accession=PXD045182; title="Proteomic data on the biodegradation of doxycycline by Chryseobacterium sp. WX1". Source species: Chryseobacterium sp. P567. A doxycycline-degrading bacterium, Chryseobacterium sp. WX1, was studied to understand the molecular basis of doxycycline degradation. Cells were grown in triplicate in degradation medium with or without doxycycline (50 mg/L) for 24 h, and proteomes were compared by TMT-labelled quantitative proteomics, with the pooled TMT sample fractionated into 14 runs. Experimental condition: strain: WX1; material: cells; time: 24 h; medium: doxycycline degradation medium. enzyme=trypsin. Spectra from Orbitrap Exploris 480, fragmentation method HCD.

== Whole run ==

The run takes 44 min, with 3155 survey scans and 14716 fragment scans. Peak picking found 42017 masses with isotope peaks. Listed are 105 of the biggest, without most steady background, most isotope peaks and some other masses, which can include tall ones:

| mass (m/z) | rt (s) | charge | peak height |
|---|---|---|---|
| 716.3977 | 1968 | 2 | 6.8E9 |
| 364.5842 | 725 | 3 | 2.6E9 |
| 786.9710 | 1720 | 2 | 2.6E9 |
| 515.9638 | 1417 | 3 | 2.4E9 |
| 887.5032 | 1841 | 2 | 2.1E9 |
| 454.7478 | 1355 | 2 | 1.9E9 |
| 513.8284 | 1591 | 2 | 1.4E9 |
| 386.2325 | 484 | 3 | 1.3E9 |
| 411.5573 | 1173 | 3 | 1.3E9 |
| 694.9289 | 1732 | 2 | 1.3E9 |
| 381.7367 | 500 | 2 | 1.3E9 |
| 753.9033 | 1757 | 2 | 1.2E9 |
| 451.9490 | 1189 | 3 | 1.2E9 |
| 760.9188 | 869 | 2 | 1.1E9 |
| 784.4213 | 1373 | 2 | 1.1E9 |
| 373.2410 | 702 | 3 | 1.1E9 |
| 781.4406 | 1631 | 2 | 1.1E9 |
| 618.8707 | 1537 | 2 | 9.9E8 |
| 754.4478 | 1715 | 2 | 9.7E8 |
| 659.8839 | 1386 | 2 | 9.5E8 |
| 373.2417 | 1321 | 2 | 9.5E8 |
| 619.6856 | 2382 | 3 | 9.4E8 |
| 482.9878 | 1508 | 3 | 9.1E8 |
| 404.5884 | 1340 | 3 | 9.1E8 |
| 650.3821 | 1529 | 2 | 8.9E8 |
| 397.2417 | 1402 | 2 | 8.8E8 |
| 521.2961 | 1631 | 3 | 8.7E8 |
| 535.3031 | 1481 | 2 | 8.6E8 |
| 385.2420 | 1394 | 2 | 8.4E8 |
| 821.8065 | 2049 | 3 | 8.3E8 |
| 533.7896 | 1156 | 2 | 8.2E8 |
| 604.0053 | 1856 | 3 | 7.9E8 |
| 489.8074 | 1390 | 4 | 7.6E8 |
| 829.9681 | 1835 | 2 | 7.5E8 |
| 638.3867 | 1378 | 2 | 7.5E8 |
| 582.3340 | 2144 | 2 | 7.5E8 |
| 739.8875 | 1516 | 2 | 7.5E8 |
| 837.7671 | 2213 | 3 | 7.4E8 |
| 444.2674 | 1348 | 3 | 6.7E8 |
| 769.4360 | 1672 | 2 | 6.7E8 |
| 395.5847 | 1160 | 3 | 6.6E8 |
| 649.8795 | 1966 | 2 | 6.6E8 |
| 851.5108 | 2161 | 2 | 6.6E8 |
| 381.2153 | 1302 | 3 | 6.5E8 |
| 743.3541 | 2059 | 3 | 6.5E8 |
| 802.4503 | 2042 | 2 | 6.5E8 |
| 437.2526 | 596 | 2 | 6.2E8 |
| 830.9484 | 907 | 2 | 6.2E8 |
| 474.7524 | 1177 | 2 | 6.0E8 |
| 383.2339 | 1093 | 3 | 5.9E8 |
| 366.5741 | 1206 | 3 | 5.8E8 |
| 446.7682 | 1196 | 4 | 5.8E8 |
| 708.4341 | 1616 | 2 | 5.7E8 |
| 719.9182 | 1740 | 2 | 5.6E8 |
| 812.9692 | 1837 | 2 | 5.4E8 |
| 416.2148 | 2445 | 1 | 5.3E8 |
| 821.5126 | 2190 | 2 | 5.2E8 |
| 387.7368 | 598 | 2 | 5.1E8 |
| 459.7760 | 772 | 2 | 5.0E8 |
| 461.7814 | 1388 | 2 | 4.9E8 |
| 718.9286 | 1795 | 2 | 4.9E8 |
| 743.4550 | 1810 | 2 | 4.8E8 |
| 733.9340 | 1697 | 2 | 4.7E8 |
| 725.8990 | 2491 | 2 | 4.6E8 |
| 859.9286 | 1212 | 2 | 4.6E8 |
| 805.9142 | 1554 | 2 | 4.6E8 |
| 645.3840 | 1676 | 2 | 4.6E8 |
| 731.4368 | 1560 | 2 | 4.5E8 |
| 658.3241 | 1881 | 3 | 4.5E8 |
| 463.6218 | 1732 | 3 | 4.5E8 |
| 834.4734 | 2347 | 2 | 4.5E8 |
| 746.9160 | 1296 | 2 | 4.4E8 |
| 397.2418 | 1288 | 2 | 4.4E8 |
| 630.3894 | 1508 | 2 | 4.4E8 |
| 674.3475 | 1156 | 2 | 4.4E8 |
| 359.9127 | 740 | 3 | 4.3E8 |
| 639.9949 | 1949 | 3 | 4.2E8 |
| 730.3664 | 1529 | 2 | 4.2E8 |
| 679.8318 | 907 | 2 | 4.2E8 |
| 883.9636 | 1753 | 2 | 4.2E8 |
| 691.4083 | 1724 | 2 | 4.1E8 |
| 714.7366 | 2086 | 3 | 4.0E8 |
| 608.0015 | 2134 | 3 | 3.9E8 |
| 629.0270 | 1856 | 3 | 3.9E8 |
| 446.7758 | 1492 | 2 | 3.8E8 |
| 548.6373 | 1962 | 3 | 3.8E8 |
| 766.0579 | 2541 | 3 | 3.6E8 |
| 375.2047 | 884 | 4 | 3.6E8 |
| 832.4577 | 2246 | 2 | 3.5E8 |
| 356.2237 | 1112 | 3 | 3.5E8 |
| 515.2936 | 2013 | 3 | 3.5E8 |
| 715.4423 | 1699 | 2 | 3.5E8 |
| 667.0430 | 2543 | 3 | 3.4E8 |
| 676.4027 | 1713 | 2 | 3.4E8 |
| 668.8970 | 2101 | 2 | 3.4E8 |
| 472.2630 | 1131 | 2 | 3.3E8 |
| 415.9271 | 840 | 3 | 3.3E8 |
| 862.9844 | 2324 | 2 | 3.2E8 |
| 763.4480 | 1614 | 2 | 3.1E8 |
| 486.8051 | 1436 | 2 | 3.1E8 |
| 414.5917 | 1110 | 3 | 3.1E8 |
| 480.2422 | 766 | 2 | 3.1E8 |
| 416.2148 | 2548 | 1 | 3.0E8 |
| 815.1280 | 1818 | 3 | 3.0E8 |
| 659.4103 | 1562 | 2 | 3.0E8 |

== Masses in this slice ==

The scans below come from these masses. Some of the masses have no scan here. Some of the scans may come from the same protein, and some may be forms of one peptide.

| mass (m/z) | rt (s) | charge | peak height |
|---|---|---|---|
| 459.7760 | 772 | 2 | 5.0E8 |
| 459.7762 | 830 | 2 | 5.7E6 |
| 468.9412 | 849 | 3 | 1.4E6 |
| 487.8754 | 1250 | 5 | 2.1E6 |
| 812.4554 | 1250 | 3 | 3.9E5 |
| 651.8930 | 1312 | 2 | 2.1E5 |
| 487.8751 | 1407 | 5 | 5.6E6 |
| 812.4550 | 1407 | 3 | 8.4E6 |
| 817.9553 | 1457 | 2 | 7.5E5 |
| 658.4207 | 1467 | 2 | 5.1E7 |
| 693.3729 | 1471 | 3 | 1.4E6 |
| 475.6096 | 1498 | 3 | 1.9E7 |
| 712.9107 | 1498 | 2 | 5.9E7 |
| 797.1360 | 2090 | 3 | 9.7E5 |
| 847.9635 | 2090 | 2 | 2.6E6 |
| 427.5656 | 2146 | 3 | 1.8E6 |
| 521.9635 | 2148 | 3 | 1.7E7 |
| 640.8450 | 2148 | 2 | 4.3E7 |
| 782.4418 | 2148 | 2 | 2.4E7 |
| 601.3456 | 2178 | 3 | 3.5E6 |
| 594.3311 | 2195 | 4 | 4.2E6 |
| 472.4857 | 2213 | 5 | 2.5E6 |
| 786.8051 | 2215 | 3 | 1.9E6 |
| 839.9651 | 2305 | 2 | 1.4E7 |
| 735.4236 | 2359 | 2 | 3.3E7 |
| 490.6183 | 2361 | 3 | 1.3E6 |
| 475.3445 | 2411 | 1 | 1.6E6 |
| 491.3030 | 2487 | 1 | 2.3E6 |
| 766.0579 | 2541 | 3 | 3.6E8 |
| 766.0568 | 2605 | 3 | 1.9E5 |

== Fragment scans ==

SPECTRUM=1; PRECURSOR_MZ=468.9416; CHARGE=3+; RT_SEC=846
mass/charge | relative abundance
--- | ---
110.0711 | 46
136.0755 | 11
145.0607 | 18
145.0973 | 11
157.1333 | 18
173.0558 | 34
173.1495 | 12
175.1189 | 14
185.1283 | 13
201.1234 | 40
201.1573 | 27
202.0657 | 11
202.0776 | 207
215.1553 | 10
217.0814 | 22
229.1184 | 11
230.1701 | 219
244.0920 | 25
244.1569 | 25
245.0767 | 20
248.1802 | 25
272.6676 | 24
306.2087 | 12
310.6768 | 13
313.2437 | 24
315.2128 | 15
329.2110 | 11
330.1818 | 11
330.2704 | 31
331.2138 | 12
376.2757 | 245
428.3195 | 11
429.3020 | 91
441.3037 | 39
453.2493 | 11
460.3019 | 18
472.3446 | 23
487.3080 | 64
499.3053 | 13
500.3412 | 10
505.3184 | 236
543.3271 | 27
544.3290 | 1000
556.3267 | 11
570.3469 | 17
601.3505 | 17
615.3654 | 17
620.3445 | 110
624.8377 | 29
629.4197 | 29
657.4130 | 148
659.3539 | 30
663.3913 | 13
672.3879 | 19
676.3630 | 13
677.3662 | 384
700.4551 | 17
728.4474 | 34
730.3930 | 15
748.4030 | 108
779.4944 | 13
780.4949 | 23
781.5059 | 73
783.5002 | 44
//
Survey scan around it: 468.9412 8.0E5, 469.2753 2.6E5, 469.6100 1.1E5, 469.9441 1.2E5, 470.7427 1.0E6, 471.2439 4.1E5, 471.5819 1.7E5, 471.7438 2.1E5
Labelled peaks:
ion	m/z
y1	376.2757
y2	505.3184
y3	620.3445
y3^2	310.6768
b2	429.3020
b2^2	215.1553
b3	500.3412
b4	615.3654
b5	672.3879
y2-18	487.3080
y2-18^2	244.1569
a1	330.2704
a3	472.3446
ADG internal	244.0920
whole tag	230.1701
Sequence: K[TMT6plex]AADGIDEK[TMT6plex]
Conf.: high

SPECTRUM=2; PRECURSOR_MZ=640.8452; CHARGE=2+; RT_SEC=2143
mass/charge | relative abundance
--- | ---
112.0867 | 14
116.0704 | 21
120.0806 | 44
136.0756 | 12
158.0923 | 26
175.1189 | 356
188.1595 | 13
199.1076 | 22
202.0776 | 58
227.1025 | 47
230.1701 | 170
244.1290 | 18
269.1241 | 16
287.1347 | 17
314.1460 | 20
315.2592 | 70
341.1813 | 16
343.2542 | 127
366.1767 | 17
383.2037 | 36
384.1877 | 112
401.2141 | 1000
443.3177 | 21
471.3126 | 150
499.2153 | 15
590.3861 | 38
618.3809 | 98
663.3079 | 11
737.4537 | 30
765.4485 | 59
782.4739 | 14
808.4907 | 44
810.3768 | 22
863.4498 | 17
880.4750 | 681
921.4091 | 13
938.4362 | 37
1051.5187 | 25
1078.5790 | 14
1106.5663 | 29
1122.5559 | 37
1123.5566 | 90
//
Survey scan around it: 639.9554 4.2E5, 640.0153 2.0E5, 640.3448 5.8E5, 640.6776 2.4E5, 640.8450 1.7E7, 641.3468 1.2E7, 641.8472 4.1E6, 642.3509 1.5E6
Labelled peaks:
ion	m/z
y1	175.1189
y3	401.2141
y5	663.3079
y6	810.3768
y7	938.4362
b1	343.2542
b2	471.3126
b3	618.3809
b4	765.4485
b5	880.4750
b7	1106.5663
y1-17	158.0923
y2-17	287.1347
y3-18	383.2037
y3-17	384.1877
y4-17	499.2153
y7-17	921.4091
b5-17	863.4498
a1	315.2592
a2	443.3177
a3	590.3861
a4	737.4537
a7	1078.5790
PE-28 internal	199.1076
PE internal	227.1025
immonium R-17	112.0867
immonium F	120.0806
whole tag	230.1701
Sequence: [TMT6plex]-LQFFDPER
Conf.: very high

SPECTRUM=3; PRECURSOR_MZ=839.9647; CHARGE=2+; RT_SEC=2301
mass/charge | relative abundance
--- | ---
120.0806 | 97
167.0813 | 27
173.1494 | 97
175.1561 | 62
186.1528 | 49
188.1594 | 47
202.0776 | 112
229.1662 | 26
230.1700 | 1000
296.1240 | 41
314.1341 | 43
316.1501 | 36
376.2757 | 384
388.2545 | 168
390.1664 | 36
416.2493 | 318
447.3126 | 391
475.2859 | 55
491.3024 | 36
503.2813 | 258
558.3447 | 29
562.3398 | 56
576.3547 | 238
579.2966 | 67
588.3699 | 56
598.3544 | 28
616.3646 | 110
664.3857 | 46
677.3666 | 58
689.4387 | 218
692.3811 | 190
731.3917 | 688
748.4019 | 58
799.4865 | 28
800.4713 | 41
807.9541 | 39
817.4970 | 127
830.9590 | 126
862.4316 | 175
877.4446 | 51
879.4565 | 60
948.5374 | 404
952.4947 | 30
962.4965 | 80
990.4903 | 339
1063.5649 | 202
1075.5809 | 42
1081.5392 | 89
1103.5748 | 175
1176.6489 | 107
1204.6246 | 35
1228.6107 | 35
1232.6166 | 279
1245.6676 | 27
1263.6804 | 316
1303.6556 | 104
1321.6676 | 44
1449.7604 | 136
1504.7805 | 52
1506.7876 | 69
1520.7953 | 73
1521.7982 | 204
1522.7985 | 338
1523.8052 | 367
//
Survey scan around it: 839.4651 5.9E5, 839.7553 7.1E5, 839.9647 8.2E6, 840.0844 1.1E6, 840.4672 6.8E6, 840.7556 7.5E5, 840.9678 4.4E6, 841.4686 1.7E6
Labelled peaks:
ion	m/z
y1	376.2757
y2	447.3126
y3	576.3547
y4	689.4387
y5	817.4970
y6	948.5374
y7	1063.5649
y8	1176.6489
y9	1263.6804
b1	416.2493
b2	503.2813
b3	616.3646
b4	731.3917
b5	862.4316
b6	990.4903
b7	1103.5748
b8	1232.6166
b9	1303.6556
y3-18	558.3447
y5-18	799.4865
y5-17	800.4713
y9-18	1245.6676
b3-18	598.3544
a1	388.2545
a2	475.2859
a3	588.3699
a6	962.4965
a7	1075.5809
a8	1204.6246
prec-18^2	830.9590
SLD internal	316.1501
whole tag	230.1700
Sequence: [TMT6plex]-WSLDMQLEAK[TMT6plex]
Conf.: very high

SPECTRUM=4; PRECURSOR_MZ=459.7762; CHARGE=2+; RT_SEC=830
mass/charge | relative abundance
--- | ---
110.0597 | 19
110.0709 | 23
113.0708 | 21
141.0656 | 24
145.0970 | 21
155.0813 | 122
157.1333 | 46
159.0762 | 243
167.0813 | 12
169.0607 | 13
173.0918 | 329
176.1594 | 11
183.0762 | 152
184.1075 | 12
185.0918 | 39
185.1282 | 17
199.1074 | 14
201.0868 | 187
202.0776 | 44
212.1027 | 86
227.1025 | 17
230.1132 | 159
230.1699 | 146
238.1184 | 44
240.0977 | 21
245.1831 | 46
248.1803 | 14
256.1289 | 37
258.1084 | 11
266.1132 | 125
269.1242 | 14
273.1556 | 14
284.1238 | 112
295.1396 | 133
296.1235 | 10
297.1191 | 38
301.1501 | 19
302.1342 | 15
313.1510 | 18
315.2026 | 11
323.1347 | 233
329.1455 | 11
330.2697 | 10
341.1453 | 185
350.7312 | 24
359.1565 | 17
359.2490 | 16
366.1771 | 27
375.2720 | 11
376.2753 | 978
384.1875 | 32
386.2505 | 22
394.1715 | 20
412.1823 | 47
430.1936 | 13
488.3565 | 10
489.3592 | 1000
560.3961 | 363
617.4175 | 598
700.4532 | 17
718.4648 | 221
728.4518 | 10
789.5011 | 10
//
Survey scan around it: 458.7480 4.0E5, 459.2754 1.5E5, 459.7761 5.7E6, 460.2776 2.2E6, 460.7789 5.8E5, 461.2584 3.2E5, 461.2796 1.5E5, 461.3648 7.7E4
Labelled peaks:
ion	m/z
y1	376.2753
y2	489.3592
y3	560.3961
y4	617.4175
y5	718.4648
y6	789.5011
b2	201.0868
b3	302.1342
b4	359.1565
b5	430.1936
y1-17	359.2490
y5-18	700.4532
y5-18^2	350.7312
y6-18^2	386.2505
b2-18	183.0762
b3-18	284.1238
b4-18	341.1453
b5-18	412.1823
a2	173.0918
TG-18 internal	141.0656
AL-28 internal	157.1333
TG internal	159.0762
AL internal	185.1282
ATG-18 internal	212.1027
ATG internal	230.1132
ATGA internal	301.1501
whole tag	230.1699
Sequence: EATGALK[TMT6plex]
Conf.: very high

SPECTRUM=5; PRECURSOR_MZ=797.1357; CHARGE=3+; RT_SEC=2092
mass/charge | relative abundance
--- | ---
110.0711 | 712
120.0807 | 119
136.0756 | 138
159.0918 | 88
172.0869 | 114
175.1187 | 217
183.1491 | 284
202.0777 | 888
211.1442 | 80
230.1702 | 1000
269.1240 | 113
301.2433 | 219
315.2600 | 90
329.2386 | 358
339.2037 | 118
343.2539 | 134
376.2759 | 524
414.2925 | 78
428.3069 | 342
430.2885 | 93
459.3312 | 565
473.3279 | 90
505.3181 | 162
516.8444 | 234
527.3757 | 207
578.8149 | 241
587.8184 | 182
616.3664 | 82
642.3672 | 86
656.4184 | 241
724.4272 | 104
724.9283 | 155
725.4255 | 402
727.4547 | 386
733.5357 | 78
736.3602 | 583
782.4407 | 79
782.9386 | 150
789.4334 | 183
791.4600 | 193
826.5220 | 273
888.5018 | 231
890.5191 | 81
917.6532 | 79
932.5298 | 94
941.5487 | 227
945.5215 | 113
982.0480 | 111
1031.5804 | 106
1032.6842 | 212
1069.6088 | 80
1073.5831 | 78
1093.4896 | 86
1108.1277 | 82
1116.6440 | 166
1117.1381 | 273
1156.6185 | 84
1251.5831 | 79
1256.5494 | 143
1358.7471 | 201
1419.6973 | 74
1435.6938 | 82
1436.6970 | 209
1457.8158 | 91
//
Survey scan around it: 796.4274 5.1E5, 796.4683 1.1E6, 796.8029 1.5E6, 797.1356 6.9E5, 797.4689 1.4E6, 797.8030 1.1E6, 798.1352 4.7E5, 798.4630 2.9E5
Labelled peaks:
ion	m/z
y1	376.2759
y2	733.5357
y4	917.6532
y4^2	459.3312
y5	1032.6842
y5^2	516.8444
y9^2	725.4255
y10^2	782.4407
b1	329.2386
b2	428.3069
b3	527.3757
b4	656.4184
b5	727.4547
b6	826.5220
a1	301.2433
prec-17^3	791.4600
immonium W	159.0918
whole tag	230.1702
Sequence: [TMT6plex]-VVVEAVNGAAW[Dioxidation]DALK[TMT6plex]K[TMT6plex]
Conf.: high

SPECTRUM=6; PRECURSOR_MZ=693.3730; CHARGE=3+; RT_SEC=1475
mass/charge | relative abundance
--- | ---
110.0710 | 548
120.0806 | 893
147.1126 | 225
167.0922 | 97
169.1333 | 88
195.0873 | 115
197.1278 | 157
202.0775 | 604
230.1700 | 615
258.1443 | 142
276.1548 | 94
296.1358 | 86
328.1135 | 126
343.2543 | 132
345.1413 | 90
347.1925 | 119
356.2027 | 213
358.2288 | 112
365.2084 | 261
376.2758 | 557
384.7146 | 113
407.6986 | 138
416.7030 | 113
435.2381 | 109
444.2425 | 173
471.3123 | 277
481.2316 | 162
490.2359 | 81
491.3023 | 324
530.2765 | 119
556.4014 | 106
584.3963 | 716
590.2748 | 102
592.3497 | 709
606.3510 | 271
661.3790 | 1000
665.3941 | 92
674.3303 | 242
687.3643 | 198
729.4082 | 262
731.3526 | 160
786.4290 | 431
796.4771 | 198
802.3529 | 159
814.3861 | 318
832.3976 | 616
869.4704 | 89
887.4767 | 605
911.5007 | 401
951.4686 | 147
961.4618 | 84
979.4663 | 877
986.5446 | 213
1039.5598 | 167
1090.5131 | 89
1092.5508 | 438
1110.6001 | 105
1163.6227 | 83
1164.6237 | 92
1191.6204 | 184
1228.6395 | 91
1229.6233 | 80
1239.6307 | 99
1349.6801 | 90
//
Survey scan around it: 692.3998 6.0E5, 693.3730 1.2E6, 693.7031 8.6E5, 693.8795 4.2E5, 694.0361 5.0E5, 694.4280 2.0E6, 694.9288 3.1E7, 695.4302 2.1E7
Labelled peaks:
ion	m/z
y1	376.2758
y2	491.3023
y3	592.3497
y4	729.4082
y4^2	365.2084
y5	786.4290
y6	887.4767
y6^2	444.2425
y7	986.5446
b1	358.2288
b4	674.3303
b5	731.3526
b6	832.3976
b7	979.4663
b8	1092.5508
b9	1191.6204
b11	1349.6801
y4-18^2	356.2027
y5-18^2	384.7146
y6-18	869.4704
y6-18^2	435.2381
b6-18	814.3861
b7-18	961.4618
a7	951.4686
a9	1163.6227
prec-18^3	687.3643
GH-28 internal	167.0922
GH internal	195.0873
VTG internal	258.1443
TGH internal	296.1358
immonium H	110.0710
immonium F	120.0806
whole tag	230.1700
a9 isotope	1164.6237
Sequence: [TMT6plex]-QSNDGTFLVTGHTDK[TMT6plex]
Conf.: high

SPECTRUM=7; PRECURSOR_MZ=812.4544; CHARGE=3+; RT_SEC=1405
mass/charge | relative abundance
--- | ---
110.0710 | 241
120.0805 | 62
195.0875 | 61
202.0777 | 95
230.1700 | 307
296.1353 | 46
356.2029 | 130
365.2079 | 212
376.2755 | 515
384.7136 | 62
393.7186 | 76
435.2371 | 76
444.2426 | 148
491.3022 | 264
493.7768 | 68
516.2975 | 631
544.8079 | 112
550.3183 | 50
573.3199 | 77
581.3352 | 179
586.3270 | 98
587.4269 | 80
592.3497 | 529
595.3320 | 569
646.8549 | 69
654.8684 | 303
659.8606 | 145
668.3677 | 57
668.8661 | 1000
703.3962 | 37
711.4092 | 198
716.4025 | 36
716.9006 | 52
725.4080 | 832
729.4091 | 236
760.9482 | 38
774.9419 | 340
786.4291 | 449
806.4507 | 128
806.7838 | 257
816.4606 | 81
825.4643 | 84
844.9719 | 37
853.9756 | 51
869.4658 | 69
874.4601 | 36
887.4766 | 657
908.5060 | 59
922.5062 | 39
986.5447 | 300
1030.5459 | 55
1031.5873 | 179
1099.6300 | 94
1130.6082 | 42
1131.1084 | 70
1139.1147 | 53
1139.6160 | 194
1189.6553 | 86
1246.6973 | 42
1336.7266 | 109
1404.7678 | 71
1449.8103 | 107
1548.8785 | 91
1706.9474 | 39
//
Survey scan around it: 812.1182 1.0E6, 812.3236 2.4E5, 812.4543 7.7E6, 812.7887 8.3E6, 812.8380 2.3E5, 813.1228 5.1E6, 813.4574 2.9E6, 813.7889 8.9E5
Against scan 6, the neutral mass is about 357.24 Da heavier. The peaks in common include that scan's y2, y3, y4, y4^2, y5, y6, y6^2 and y7. Shifted by that mass: that scan's b4 to 1031.5873 (b5 here), b6 to 1189.6553 (b7 here), b7 to 1336.7266 (b8 here), b8 to 1449.8103 (b9 here), b9 to 1548.8785 (b10 here).
Labelled peaks:
ion	m/z
y1	376.2755
y2	491.3022
y3	592.3497
y4	729.4091
y4^2	365.2079
y5	786.4291
y5^2	393.7186
y6	887.4766
y6^2	444.2426
y7	986.5447
y7^2	493.7768
y8	1099.6300
y8^2	550.3183
y9	1246.6973
y11	1404.7678
b1	587.4269
b5	1031.5873
b5^2	516.2975
b6^2	544.8079
b7	1189.6553
b7^2	595.3320
b8	1336.7266
b8^2	668.8661
b9	1449.8103
b9^2	725.4080
b10	1548.8785
b10^2	774.9419
b11^2	825.4643
b12	1706.9474
b12^2	853.9756
b13^2	922.5062
b15^2	1030.5459
y4-18^2	356.2029
y5-18^2	384.7136
y6-18	869.4658
y6-18^2	435.2371
b7-18^2	586.3270
b8-18^2	659.8606
b9-18^2	716.4025
b9-17^2	716.9006
b11-18^2	816.4606
b12-18^2	844.9719
prec-18^3	806.4507
prec-17^3	806.7838
GH internal	195.0875
TGH internal	296.1353
immonium H	110.0710
immonium F	120.0805
whole tag	230.1700
Sequence: [TMT6plex]-K[TMT6plex]QSNDGTFLVTGHTDK[TMT6plex]
Conf.: very high

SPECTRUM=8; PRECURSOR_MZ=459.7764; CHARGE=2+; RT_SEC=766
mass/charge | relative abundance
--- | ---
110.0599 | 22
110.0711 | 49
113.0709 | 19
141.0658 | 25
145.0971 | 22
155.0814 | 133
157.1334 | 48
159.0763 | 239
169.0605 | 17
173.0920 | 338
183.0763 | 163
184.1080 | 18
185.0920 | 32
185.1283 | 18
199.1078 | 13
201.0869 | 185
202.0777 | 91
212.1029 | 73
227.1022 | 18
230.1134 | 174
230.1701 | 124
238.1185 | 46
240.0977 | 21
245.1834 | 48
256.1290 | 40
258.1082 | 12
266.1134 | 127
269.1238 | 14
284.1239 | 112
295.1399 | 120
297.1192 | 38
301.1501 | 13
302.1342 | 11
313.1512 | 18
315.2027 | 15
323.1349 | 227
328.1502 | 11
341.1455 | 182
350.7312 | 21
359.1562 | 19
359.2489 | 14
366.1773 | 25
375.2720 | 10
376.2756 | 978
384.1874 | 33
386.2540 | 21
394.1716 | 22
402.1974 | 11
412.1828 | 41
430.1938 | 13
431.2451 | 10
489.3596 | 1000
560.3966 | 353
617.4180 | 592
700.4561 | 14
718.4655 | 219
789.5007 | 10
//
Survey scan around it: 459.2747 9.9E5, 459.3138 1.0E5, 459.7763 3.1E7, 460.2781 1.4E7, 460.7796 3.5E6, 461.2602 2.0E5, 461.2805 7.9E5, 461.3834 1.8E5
The same precursor as scan 4. Shared peaks include scan 4's b4, b5, y1, y2, y3, y4, y5 and y6.
Labelled peaks:
ion	m/z
y1	376.2756
y2	489.3596
y3	560.3966
y4	617.4180
y5	718.4655
y6	789.5007
b2	201.0869
b3	302.1342
b4	359.1562
b5	430.1938
y1-17	359.2489
y5-18	700.4561
y5-18^2	350.7312
y6-18^2	386.2540
b2-18	183.0763
b3-18	284.1239
b4-18	341.1455
b5-18	412.1828
a2	173.0920
a5	402.1974
TG-18 internal	141.0658
AL-28 internal	157.1334
TG internal	159.0763
AL internal	185.1283
ATG-18 internal	212.1029
ATG internal	230.1134
ATGA internal	301.1501
whole tag	230.1701
Sequence: EATGALK[TMT6plex]
Conf.: very high

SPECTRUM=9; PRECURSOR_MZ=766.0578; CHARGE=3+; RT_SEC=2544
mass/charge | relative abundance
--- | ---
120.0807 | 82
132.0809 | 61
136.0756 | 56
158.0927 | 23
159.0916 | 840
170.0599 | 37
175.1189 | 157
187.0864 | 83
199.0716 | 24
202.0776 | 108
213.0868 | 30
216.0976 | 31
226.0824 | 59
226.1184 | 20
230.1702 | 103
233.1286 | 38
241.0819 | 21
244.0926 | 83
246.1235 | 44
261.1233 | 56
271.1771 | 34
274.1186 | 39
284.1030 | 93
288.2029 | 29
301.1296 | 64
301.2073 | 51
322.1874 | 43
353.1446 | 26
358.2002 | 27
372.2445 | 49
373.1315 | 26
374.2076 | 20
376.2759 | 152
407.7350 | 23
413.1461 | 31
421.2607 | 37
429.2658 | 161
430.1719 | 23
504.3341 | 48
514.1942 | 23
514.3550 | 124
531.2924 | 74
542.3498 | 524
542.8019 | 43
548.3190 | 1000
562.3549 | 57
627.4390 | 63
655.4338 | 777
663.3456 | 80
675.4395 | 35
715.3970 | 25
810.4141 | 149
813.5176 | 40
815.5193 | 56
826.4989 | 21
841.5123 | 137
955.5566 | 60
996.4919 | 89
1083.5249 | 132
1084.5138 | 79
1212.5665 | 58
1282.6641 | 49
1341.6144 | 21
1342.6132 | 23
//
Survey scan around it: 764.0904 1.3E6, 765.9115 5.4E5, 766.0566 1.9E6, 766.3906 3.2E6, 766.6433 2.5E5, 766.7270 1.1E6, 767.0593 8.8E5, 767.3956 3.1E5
Labelled peaks:
ion	m/z
y1	175.1189
y2	288.2029
y4	548.3190
y5	663.3456
y6	810.4141
y7	996.4919
y8	1083.5249
y9	1212.5665
y10	1341.6144
b1	301.2073
b2	372.2445
b3	429.2658
b4	542.3498
b5	655.4338
b6	841.5123
b7	955.5566
y1-17	158.0927
y2-17	271.1771
y4-17	531.2924
b10-18	1282.6641
a4	514.3550
a5	627.4390
a6	813.5176
DP internal	213.0868
NE-28 internal	216.0976
NE-18 internal	226.0824
PY-28 internal	233.1286
NE internal	244.0926
SW-28 internal	246.1235
PY internal	261.1233
SW internal	274.1186
WN internal	301.1296
PYL internal	374.2076
WNE internal	430.1719
immonium F	120.0807
immonium Y	136.0756
immonium W	159.0916
whole tag	230.1702
y10 isotope	1342.6132
Sequence: [TMT6plex]-AAGLLWNEESWFDPYLR
Conf.: very high

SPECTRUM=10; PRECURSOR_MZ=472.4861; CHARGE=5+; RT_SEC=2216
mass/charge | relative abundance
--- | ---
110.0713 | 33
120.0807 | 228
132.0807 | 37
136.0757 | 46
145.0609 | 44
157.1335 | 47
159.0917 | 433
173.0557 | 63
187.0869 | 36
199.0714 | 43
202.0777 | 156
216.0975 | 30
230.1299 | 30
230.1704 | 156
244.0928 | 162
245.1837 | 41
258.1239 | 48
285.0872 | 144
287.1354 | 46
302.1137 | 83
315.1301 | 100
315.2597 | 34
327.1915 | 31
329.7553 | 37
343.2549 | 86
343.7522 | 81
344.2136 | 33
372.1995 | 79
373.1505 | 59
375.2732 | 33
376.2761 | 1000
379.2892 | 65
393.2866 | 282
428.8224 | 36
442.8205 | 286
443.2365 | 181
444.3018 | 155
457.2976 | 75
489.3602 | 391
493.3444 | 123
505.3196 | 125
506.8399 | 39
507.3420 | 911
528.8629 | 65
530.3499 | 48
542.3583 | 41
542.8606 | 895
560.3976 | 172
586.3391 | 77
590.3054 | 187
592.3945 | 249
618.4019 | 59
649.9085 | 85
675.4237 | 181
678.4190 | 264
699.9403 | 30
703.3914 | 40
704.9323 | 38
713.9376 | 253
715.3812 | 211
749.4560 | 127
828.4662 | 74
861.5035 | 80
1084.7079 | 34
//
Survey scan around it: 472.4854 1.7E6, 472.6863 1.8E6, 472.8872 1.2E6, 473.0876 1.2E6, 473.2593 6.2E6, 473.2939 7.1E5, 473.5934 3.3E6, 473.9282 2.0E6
Labelled peaks:
ion	m/z
y1	376.2761
y2	489.3602
y2^2	245.1837
y3	560.3976
y4	675.4237
y5	861.5035
b2^2	343.7522
b3^2	393.2866
b4^2	442.8205
b5^2	507.3420
b6	1084.7079
b6^2	542.8606
b7^2	592.3945
b8^2	649.9085
b9^2	678.4190
b10^2	713.9376
b11^2	749.4560
b10-18^2	704.9323
N[Deamidated]G-28 internal	145.0609
N[Deamidated]G internal	173.0557
AW-28 internal	230.1299
N[Deamidated]GA internal	244.0928
AW internal	258.1239
WD internal	302.1137
N[Deamidated]GAA internal	315.1301
AWD internal	373.1505
immonium W	159.0917
whole tag	230.1704
Sequence: [TMT6plex]-K[TMT6plex]VVVEAVN[Deamidated]GAAWDALK[TMT6plex]
Conf.: very high

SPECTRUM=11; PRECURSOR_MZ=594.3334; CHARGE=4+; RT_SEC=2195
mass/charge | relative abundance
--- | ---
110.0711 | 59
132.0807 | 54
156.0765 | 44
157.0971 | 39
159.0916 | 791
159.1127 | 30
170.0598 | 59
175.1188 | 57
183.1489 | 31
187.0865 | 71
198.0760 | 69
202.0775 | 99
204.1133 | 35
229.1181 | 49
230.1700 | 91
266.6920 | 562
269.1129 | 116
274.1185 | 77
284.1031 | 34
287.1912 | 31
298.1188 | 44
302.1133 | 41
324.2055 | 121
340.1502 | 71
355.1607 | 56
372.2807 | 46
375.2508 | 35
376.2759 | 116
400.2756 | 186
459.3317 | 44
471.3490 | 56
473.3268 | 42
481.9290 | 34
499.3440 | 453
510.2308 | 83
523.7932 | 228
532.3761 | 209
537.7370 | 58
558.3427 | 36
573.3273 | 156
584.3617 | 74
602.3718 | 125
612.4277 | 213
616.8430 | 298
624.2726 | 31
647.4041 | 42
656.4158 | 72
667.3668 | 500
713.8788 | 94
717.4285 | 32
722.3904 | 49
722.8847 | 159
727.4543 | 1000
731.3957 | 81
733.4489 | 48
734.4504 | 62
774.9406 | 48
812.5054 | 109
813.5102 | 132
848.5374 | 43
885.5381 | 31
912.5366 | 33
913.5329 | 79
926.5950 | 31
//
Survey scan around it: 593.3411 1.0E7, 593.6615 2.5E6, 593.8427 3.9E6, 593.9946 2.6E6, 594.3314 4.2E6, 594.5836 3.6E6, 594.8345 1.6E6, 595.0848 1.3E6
Labelled peaks:
ion	m/z
y1	175.1188
y2	532.3761
y2^2	266.6920
y3	647.4041
y3^2	324.2055
y7^2	523.7932
y8^2	573.3273
y9^2	616.8430
y10^2	667.3668
y11^2	731.3957
b1	287.1912
b2	400.2756
b3	499.3440
b4	612.4277
b5	727.4543
b6	913.5329
y11-18^2	722.3904
y11-17^2	722.8847
a2	372.2807
a3	471.3490
a6	885.5381
VG internal	157.0971
ID internal	229.1181
DW-28 internal	274.1185
DW internal	302.1133
immonium W	159.0916
whole tag	230.1700
Sequence: [TMT6plex]-GLVIDWQTSVGNVEN[Deamidated]K[TMT6plex]R
Conf.: very high

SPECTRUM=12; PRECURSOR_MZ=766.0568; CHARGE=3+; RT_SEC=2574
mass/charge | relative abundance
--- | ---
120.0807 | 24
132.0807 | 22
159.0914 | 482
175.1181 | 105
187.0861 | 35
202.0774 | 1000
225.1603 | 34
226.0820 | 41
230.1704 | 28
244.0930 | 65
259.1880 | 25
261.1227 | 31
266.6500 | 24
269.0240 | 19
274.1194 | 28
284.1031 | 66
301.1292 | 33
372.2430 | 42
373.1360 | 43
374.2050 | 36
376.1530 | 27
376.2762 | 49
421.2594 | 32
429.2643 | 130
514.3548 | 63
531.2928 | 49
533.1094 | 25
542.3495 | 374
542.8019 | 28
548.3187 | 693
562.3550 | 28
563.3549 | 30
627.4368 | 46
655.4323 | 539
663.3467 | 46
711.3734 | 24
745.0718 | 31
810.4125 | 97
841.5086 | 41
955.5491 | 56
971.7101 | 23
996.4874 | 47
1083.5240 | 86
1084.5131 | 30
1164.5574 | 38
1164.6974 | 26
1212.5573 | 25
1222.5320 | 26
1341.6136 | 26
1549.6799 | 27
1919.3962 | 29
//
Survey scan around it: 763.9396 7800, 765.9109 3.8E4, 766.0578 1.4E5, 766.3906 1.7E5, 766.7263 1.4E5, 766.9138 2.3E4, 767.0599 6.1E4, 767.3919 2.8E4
The same precursor as scan 9. The peaks in common include that scan's y1, y4, y5, y6, y7, y8, y9 and y10.
Labelled peaks:
ion	m/z
y1	175.1181
y4	548.3187
y5	663.3467
y6	810.4125
y7	996.4874
y8	1083.5240
y9	1212.5573
y10	1341.6136
b2	372.2430
b3	429.2643
b4	542.3495
b5	655.4323
b6	841.5086
b7	955.5491
y4-17	531.2928
a4	514.3548
a5	627.4368
NE-18 internal	226.0820
NE internal	244.0930
PY internal	261.1227
SW internal	274.1194
WN internal	301.1292
NEE internal	373.1360
PYL internal	374.2050
immonium F	120.0807
immonium W	159.0914
whole tag	230.1704
Sequence: [TMT6plex]-AAGLLWNEESWFDPYLR
Conf.: very high

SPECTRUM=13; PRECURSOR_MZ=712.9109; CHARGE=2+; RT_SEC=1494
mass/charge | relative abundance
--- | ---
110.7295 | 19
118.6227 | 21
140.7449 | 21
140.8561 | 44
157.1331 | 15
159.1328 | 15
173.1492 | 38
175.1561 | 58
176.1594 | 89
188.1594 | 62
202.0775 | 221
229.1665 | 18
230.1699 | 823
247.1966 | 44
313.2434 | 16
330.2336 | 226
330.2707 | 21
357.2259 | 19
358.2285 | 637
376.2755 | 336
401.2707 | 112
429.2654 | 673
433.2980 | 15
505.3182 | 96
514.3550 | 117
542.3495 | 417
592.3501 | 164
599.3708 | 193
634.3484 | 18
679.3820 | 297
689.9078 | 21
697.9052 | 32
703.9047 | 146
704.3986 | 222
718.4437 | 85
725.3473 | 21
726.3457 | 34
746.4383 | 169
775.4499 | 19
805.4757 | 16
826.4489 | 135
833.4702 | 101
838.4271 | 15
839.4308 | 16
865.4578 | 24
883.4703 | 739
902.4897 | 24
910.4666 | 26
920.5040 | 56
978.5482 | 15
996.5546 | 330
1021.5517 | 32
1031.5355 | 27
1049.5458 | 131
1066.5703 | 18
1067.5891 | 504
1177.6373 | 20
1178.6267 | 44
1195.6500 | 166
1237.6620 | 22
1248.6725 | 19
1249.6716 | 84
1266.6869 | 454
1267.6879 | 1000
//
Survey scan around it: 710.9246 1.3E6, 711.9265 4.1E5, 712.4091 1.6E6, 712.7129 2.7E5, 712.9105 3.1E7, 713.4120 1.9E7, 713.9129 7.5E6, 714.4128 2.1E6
Labelled peaks:
ion	m/z
y1	376.2755
y2	505.3182
y3	592.3501
y4	679.3820
y5	826.4489
y6	883.4703
y7	996.5546
y8	1067.5891
b1	358.2285
b2	429.2654
b3	542.3495
b4	599.3708
b5	746.4383
b6	833.4702
b7	920.5040
b8	1049.5458
y6-18	865.4578
y7-18	978.5482
b7-18	902.4897
b8-18	1031.5355
a1	330.2336
a2	401.2707
a3	514.3550
a5	718.4437
a6	805.4757
a8	1021.5517
prec-18^2	703.9047
prec-17^2	704.3986
whole tag	230.1699
Sequence: [TMT6plex]-QAIGFSSEK[TMT6plex]
Conf.: very high

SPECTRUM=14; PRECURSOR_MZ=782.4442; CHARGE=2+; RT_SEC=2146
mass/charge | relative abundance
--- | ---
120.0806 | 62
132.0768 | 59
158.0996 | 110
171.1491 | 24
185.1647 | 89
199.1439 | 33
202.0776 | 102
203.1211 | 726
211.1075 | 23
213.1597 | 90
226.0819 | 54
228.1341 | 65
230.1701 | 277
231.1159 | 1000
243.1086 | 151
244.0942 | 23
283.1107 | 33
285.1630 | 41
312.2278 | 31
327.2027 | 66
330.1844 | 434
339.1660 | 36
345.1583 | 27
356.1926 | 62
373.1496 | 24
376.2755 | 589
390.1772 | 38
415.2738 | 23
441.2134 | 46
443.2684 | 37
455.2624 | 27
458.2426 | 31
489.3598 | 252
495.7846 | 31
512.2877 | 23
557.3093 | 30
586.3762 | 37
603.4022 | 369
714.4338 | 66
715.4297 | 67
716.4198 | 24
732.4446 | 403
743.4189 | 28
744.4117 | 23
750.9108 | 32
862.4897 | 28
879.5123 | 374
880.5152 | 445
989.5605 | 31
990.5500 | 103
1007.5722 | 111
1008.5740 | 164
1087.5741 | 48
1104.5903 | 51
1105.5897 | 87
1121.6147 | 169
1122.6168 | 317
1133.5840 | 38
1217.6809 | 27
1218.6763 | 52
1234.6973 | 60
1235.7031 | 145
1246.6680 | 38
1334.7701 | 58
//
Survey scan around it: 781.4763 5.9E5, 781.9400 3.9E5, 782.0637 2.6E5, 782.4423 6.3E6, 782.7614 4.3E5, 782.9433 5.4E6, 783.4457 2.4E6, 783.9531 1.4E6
Labelled peaks:
ion	m/z
y1	376.2755
y2	489.3598
y3	603.4022
y4	732.4446
y5	879.5123
y6	1007.5722
y7	1121.6147
y8	1234.6973
b2	231.1159
b3	330.1844
b4	443.2684
b5	557.3093
y3-17	586.3762
y4-18	714.4338
y5-17	862.4897
y6-18	989.5605
y6-17	990.5500
y7-17	1104.5903
y8-17	1217.6809
a2	203.1211
a4	415.2738
VV-28 internal	171.1491
VL-28 internal	185.1647
VV internal	199.1439
VL internal	213.1597
EN-18 internal	226.0819
LN internal	228.1341
NQ internal	243.1086
EN internal	244.0942
VVL internal	312.2278
VLN internal	327.2027
LNQ internal	356.1926
NQF internal	390.1772
VLNQ internal	455.2624
immonium F	120.0806
whole tag	230.1701
Sequence: MVVLNQFENLK[TMT6plex]
Conf.: very high

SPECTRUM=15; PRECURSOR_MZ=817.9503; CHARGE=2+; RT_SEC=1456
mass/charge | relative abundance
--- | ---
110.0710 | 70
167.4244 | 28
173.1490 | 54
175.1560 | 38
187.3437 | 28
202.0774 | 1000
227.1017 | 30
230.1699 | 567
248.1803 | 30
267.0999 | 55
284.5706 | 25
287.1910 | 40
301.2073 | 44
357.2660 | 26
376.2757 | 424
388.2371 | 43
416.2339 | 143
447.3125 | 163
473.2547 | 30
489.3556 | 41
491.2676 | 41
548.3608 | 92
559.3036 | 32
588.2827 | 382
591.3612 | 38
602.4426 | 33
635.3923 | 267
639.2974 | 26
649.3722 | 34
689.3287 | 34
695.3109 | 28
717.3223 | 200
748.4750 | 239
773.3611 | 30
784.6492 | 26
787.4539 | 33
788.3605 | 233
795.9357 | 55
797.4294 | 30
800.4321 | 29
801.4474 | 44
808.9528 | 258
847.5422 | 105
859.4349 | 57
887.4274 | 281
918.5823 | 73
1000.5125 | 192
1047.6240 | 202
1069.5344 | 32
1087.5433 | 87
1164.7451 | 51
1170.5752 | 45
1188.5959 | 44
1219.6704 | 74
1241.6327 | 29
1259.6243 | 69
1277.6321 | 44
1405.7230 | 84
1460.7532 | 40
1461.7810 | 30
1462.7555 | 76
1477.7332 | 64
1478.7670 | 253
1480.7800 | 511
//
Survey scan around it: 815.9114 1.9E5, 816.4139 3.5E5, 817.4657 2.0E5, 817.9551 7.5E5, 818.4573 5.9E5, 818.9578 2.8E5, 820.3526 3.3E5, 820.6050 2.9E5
Labelled peaks:
ion	m/z
y1	376.2757
y2	447.3125
y3	548.3608
y4	635.3923
y5	748.4750
y6	847.5422
y7	918.5823
y8	1047.6240
y10	1219.6704
b1	287.1910
b2	416.2339
b3	473.2547
b4	588.2827
b5	717.3223
b6	788.3605
b7	887.4274
b8	1000.5125
b9	1087.5433
b10	1188.5959
b11	1259.6243
b9-18	1069.5344
b10-18	1170.5752
a2	388.2371
a5	689.3287
a7	859.4349
prec-18^2	808.9528
whole tag	230.1699
Sequence: [TMT6plex]-GEGDEAVLSTAK[TMT6plex]
Conf.: very high

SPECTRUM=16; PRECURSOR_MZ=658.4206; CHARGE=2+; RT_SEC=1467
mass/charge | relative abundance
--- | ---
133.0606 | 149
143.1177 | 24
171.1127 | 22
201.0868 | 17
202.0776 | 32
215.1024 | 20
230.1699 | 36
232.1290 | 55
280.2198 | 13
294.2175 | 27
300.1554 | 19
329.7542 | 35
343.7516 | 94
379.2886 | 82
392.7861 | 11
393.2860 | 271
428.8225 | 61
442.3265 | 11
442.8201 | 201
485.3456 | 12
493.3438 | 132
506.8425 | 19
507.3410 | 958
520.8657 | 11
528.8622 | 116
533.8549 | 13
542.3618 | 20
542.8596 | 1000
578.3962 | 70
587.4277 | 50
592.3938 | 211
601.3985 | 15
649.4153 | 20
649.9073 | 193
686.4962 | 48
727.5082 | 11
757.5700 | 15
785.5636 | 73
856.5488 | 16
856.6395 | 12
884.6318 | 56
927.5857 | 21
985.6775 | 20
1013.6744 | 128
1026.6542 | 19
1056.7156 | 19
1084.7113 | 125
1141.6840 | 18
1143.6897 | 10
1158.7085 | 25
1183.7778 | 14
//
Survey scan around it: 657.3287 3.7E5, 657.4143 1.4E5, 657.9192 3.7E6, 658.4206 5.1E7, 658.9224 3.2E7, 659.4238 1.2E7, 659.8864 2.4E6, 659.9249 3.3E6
Compared with scan 10, the neutral mass is about 1042.57 Da lighter. Shared peaks include scan 10's b4^2, b5^2, b6, b6^2 and b7^2.
Labelled peaks:
ion	m/z
y1	133.0606
y2	232.1290
b1	587.4277
b2	686.4962
b3	785.5636
b4	884.6318
b4^2	442.8201
b5	1013.6744
b5^2	507.3410
b6	1084.7113
b6^2	542.8596
b7	1183.7778
b7^2	592.3938
y2-17	215.1024
b6-18^2	533.8549
a3	757.5700
a4	856.6395
a5	985.6775
a6	1056.7156
prec-18^2	649.4153
prec-17^2	649.9073
AV-28 internal	143.1177
AV internal	171.1127
EA internal	201.0868
VEA internal	300.1554
whole tag	230.1699
Sequence: [TMT6plex]-K[TMT6plex]VVVEAVN
Conf.: very high

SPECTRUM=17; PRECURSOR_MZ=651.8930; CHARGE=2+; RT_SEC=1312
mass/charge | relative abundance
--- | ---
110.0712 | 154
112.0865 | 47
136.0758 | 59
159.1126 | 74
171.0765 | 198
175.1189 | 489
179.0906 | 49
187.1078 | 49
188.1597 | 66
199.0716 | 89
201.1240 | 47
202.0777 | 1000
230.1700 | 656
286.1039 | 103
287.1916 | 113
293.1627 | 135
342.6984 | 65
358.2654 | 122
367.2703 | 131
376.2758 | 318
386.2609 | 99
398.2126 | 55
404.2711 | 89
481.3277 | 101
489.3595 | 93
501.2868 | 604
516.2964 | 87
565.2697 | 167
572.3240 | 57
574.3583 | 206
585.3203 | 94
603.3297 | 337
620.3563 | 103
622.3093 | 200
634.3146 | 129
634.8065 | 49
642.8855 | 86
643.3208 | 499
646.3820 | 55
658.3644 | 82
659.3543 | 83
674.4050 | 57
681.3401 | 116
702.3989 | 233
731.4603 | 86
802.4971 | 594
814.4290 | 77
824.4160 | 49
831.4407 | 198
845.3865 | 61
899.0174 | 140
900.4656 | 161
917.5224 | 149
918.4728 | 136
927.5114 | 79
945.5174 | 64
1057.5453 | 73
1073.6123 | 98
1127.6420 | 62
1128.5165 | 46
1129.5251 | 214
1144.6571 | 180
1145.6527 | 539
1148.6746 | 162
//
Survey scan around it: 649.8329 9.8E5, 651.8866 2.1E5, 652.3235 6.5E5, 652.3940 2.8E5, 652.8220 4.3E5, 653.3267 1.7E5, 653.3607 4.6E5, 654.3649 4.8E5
Labelled peaks:
ion	m/z
y1	376.2758
y2	489.3595
y4	731.4603
y5	802.4971
y6	917.5224
b1	287.1916
b2	386.2609
b3	501.2868
b4	572.3240
b6	814.4290
b7	927.5114
a2	358.2654
prec-18^2	642.8855
whole tag	230.1700
Sequence: [TMT6plex]-GVN[Deamidated]ANQLK[TMT6plex]
Conf.: very high

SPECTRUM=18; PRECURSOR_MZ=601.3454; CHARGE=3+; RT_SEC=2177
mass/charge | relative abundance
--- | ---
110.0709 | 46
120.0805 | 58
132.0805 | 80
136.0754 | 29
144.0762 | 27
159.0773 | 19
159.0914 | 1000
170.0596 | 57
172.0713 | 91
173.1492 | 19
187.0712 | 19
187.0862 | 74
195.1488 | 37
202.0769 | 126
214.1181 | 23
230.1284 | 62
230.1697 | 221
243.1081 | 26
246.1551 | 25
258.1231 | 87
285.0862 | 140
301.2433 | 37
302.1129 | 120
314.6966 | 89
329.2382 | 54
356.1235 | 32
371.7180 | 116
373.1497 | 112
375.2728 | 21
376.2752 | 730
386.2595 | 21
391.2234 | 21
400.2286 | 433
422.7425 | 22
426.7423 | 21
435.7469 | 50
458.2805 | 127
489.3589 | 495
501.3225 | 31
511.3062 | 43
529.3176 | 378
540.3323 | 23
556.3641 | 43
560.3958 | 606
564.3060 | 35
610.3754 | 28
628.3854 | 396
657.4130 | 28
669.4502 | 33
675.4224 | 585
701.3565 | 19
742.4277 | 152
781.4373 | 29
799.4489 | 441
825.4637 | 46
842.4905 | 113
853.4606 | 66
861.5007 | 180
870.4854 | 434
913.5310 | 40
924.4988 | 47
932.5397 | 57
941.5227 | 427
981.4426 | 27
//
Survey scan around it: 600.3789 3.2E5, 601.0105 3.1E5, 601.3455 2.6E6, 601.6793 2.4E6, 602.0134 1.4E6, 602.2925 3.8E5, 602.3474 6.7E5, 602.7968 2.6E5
Compared with scan 10, this peptide measures about 556.38 Da lighter. Shared peaks include scan 10's y1, y2, y3, y4 and y5.
Labelled peaks:
ion	m/z
y1	376.2752
y2	489.3589
y3	560.3958
y4	675.4224
y5	861.5007
y6	932.5397
b1	329.2382
b2	458.2805
b3	529.3176
b4	628.3854
b5	742.4277
b6	799.4489
b7	870.4854
b8	941.5227
y4-18	657.4130
y5-17^2	422.7425
b3-18	511.3062
b4-18	610.3754
b6-18	781.4373
b7-17	853.4606
b8-17	924.4988
a1	301.2433
a3	501.3225
a7	842.4905
a8	913.5310
NG-28 internal	144.0762
DA-28 internal	159.0773
NG internal	172.0713
DA internal	187.0712
VN internal	214.1181
AW-28 internal	230.1284
NGA internal	243.1081
AW internal	258.1231
WD internal	302.1129
AWD internal	373.1497
immonium W	159.0914
whole tag	230.1697
Sequence: [TMT6plex]-VEAVNGAAWDALK[TMT6plex]
Conf.: very high

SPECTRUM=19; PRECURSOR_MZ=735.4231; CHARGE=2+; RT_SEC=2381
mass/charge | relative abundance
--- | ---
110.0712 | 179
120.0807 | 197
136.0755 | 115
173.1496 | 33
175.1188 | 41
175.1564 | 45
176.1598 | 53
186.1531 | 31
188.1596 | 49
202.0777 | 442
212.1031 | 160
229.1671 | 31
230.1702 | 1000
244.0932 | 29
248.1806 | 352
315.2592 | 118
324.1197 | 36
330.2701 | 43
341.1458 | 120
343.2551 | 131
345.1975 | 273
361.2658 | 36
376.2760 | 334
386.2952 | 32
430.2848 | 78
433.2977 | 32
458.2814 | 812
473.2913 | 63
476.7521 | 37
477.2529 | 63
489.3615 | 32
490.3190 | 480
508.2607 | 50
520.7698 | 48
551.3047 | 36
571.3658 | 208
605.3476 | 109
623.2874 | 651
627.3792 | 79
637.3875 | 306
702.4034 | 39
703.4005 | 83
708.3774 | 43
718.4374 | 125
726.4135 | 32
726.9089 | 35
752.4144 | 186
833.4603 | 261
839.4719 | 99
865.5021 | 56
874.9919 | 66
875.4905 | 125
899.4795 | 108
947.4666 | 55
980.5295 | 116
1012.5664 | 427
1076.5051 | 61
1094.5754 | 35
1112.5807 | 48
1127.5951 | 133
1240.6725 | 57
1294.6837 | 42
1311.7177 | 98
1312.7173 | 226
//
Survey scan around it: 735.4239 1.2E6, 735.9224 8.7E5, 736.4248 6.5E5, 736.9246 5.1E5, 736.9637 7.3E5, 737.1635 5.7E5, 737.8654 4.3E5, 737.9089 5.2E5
Labelled peaks:
ion	m/z
y1	376.2760
y2	490.3190
y3	637.3875
y4	752.4144
y5	899.4795
y6	1012.5664
b1	345.1975
b2	458.2814
b3	571.3658
b4	718.4374
b5	833.4603
b6	980.5295
b7	1094.5754
y2-17	473.2913
a2	430.2848
prec-18^2	726.4135
prec-17^2	726.9089
immonium F	120.0807
whole tag	230.1702
Sequence: [TMT6plex]-DILFDFNK[TMT6plex]
Conf.: very high

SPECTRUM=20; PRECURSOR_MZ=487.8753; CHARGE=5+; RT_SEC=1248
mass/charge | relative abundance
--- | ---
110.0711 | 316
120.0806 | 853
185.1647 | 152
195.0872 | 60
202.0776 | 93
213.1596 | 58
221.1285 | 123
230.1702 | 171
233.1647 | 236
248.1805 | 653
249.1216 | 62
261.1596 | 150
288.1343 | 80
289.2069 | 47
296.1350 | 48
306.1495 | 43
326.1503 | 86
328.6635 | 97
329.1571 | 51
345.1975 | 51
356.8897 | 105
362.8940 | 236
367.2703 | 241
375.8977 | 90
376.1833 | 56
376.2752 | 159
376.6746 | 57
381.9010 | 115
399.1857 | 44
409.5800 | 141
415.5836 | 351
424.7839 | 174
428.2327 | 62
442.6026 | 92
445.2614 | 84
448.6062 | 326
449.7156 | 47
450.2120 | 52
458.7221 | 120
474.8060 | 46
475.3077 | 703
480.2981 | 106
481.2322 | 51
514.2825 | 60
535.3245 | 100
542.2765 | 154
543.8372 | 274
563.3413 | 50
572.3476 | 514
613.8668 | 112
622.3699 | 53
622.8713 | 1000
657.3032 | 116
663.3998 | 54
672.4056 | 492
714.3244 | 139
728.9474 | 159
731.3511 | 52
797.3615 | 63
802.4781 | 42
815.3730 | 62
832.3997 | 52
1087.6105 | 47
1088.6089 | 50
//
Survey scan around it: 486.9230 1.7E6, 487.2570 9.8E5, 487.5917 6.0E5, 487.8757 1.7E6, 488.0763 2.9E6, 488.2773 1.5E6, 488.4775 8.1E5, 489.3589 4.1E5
Relative to scan 6, the neutral mass is about 357.24 Da heavier. Recurring here: that scan's b5, b6 and y1. Shifted by that mass, divided by the ion's charge: that scan's y4^2 to 543.8372 (y5^2 here), y6^2 to 622.8713 (y7^2 here).
Labelled peaks:
ion	m/z
y1	376.2752
y2^2	367.2703
y3^2	424.7839
y4^2	475.3077
y5^2	543.8372
y5^3	362.8940
y6^2	572.3476
y6^3	381.9010
y7^2	622.8713
y7^3	415.5836
y8^2	672.4056
y8^3	448.6062
y9^2	728.9474
y10^2	802.4781
y10^3	535.3245
b2	445.2614
b5	731.3511
b6	832.3997
y6-18^2	563.3413
y7-18^2	613.8668
y8-18^2	663.3998
b2-17	428.2327
b3-17	542.2765
b4-17	657.3032
b5-17	714.3244
b6-17	815.3730
LV-28 internal	185.1647
GH internal	195.0872
LV internal	213.1596
TF-28 internal	221.1285
FL-28 internal	233.1647
TF internal	249.1216
FL internal	261.1596
TGH internal	296.1350
immonium H	110.0711
immonium F	120.0806
whole tag	230.1702
Sequence: [TMT6plex]-QSNDGTFLVTGHTDK[TMT6plex]K[TMT6plex]
Conf.: very high

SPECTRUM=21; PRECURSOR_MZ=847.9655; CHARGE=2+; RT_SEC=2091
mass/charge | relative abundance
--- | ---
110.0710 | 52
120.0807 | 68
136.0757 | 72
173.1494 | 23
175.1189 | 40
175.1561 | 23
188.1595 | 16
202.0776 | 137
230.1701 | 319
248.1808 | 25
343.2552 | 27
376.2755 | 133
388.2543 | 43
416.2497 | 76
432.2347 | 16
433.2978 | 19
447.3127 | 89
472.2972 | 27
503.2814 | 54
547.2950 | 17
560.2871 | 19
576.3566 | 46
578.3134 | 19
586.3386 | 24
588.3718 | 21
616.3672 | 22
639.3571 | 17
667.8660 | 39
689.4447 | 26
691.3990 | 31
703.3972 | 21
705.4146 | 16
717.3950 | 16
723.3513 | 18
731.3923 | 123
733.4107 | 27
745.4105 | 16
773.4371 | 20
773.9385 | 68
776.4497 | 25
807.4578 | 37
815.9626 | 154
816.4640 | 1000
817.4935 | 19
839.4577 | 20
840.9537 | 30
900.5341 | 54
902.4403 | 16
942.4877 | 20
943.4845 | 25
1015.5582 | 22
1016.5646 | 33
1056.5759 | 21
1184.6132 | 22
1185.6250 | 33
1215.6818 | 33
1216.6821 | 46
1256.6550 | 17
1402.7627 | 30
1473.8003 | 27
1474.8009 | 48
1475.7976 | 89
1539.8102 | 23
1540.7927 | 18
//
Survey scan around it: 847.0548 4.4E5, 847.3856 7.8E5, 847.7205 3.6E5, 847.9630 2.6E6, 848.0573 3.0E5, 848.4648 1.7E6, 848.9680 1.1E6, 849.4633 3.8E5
Against scan 3, this peptide measures about 16.00 Da heavier. Shared peaks include that scan's b2, b3, b4, y1, y2, y3, y4 and y5.
Labelled peaks:
ion	m/z
y1	376.2755
y2	447.3127
y3	576.3566
y4	689.4447
y5	817.4935
b1	416.2497
b2	503.2814
b3	616.3672
b4	731.3923
y6-64	900.5341
y7-64	1015.5582
y9-64	1215.6818
b6-64	942.4877
b8-64	1184.6132
a1	388.2543
a3	588.3718
a4	703.3972
prec-64^2	815.9626
prec-17^2	839.4577
whole tag	230.1701
y9-64 isotope	1216.6821
Sequence: [TMT6plex]-WSLDM[Oxidation]QLEAK[TMT6plex]
Conf.: very high

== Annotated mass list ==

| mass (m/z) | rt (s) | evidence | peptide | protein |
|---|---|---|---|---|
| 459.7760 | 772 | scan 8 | EATGALK[TMT6plex] | OmpA family protein (A0A411DNB2) |
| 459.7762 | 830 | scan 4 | EATGALK[TMT6plex] | OmpA family protein (A0A411DNB2) |
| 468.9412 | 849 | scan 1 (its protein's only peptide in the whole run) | K[TMT6plex]AADGIDEK[TMT6plex] | MarR family transcriptional regulator (A0A411DHL2) (rests on one peptide) |
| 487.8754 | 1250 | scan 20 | [TMT6plex]-QSNDGTFLVTGHTDK[TMT6plex]K[TMT6plex] | OmpA family protein (A0A411DNB2) |
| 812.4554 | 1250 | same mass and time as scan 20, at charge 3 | [TMT6plex]-QSNDGTFLVTGHTDK[TMT6plex]K[TMT6plex] | OmpA family protein (A0A411DNB2) |
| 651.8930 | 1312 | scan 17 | [TMT6plex]-GVN[Deamidated]ANQLK[TMT6plex] | OmpA family protein (A0A411DNB2) |
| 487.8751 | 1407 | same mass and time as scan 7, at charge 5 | [TMT6plex]-K[TMT6plex]QSNDGTFLVTGHTDK[TMT6plex] | OmpA family protein (A0A411DNB2) |
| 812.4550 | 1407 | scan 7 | [TMT6plex]-K[TMT6plex]QSNDGTFLVTGHTDK[TMT6plex] | OmpA family protein (A0A411DNB2) |
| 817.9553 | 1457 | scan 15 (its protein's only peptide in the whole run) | [TMT6plex]-GEGDEAVLSTAK[TMT6plex] | NADH dehydrogenase (A0A0N0IUM5) (rests on one peptide) |
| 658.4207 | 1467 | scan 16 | [TMT6plex]-K[TMT6plex]VVVEAVN | OmpA family protein (A0A411DNB2) |
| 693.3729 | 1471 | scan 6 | [TMT6plex]-QSNDGTFLVTGHTDK[TMT6plex] | OmpA family protein (A0A411DNB2) |
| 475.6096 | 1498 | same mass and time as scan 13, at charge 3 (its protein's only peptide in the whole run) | [TMT6plex]-QAIGFSSEK[TMT6plex] | clpX (rests on one peptide) |
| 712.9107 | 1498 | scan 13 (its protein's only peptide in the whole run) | [TMT6plex]-QAIGFSSEK[TMT6plex] | clpX (rests on one peptide) |
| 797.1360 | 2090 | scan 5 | [TMT6plex]-VVVEAVNGAAW[Dioxidation]DALK[TMT6plex]K[TMT6plex] | OmpA family protein (A0A411DNB2) |
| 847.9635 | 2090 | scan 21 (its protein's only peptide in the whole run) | [TMT6plex]-WSLDM[Oxidation]QLEAK[TMT6plex] | Porin (A0AAD0YVI4) (rests on one peptide) |
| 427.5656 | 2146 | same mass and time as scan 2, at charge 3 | [TMT6plex]-LQFFDPER | glyQS |
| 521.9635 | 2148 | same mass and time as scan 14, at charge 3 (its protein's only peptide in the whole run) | MVVLNQFENLK[TMT6plex] | TetR/AcrR family transcriptional regulator (A0A411DT59) (rests on one peptide) |
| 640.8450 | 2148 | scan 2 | [TMT6plex]-LQFFDPER | glyQS |
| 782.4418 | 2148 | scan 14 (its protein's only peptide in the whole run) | MVVLNQFENLK[TMT6plex] | TetR/AcrR family transcriptional regulator (A0A411DT59) (rests on one peptide) |
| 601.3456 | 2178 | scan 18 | [TMT6plex]-VEAVNGAAWDALK[TMT6plex] | OmpA family protein (A0A411DNB2) |
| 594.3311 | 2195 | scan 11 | [TMT6plex]-GLVIDWQTSVGNVEN[Deamidated]K[TMT6plex]R | OmpA family protein (A0A411DNB2) |
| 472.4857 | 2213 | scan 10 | [TMT6plex]-K[TMT6plex]VVVEAVN[Deamidated]GAAWDALK[TMT6plex] | OmpA family protein (A0A411DNB2) |
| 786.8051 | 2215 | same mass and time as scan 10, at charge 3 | [TMT6plex]-K[TMT6plex]VVVEAVN[Deamidated]GAAWDALK[TMT6plex] | OmpA family protein (A0A411DNB2) |
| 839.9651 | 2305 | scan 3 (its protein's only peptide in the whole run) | [TMT6plex]-WSLDMQLEAK[TMT6plex] | Porin (A0AAD0YVI4) (rests on one peptide) |
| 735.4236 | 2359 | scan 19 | [TMT6plex]-DILFDFNK[TMT6plex] | OmpA family protein (A0A411DNB2) |
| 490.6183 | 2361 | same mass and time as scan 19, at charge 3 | [TMT6plex]-DILFDFNK[TMT6plex] | OmpA family protein (A0A411DNB2) |
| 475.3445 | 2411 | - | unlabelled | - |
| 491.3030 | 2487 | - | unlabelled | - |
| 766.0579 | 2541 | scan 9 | [TMT6plex]-AAGLLWNEESWFDPYLR | OmpA family protein (A0A411DNB2) |
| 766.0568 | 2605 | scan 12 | [TMT6plex]-AAGLLWNEESWFDPYLR | OmpA family protein (A0A411DNB2) |

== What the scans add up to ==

- Scans 4, 5, 6, 7, 8, 9, 10, 11, 12, 16, 17, 18, 19 and 20: 12 peptides of OmpA family protein (EU348_11990, A0A411DNB2, Chryseobacterium indologenes). These scans cover residues 83-99, 118-134, 351-365, 384-400, 425-432 and 457-473 of its 503 residues.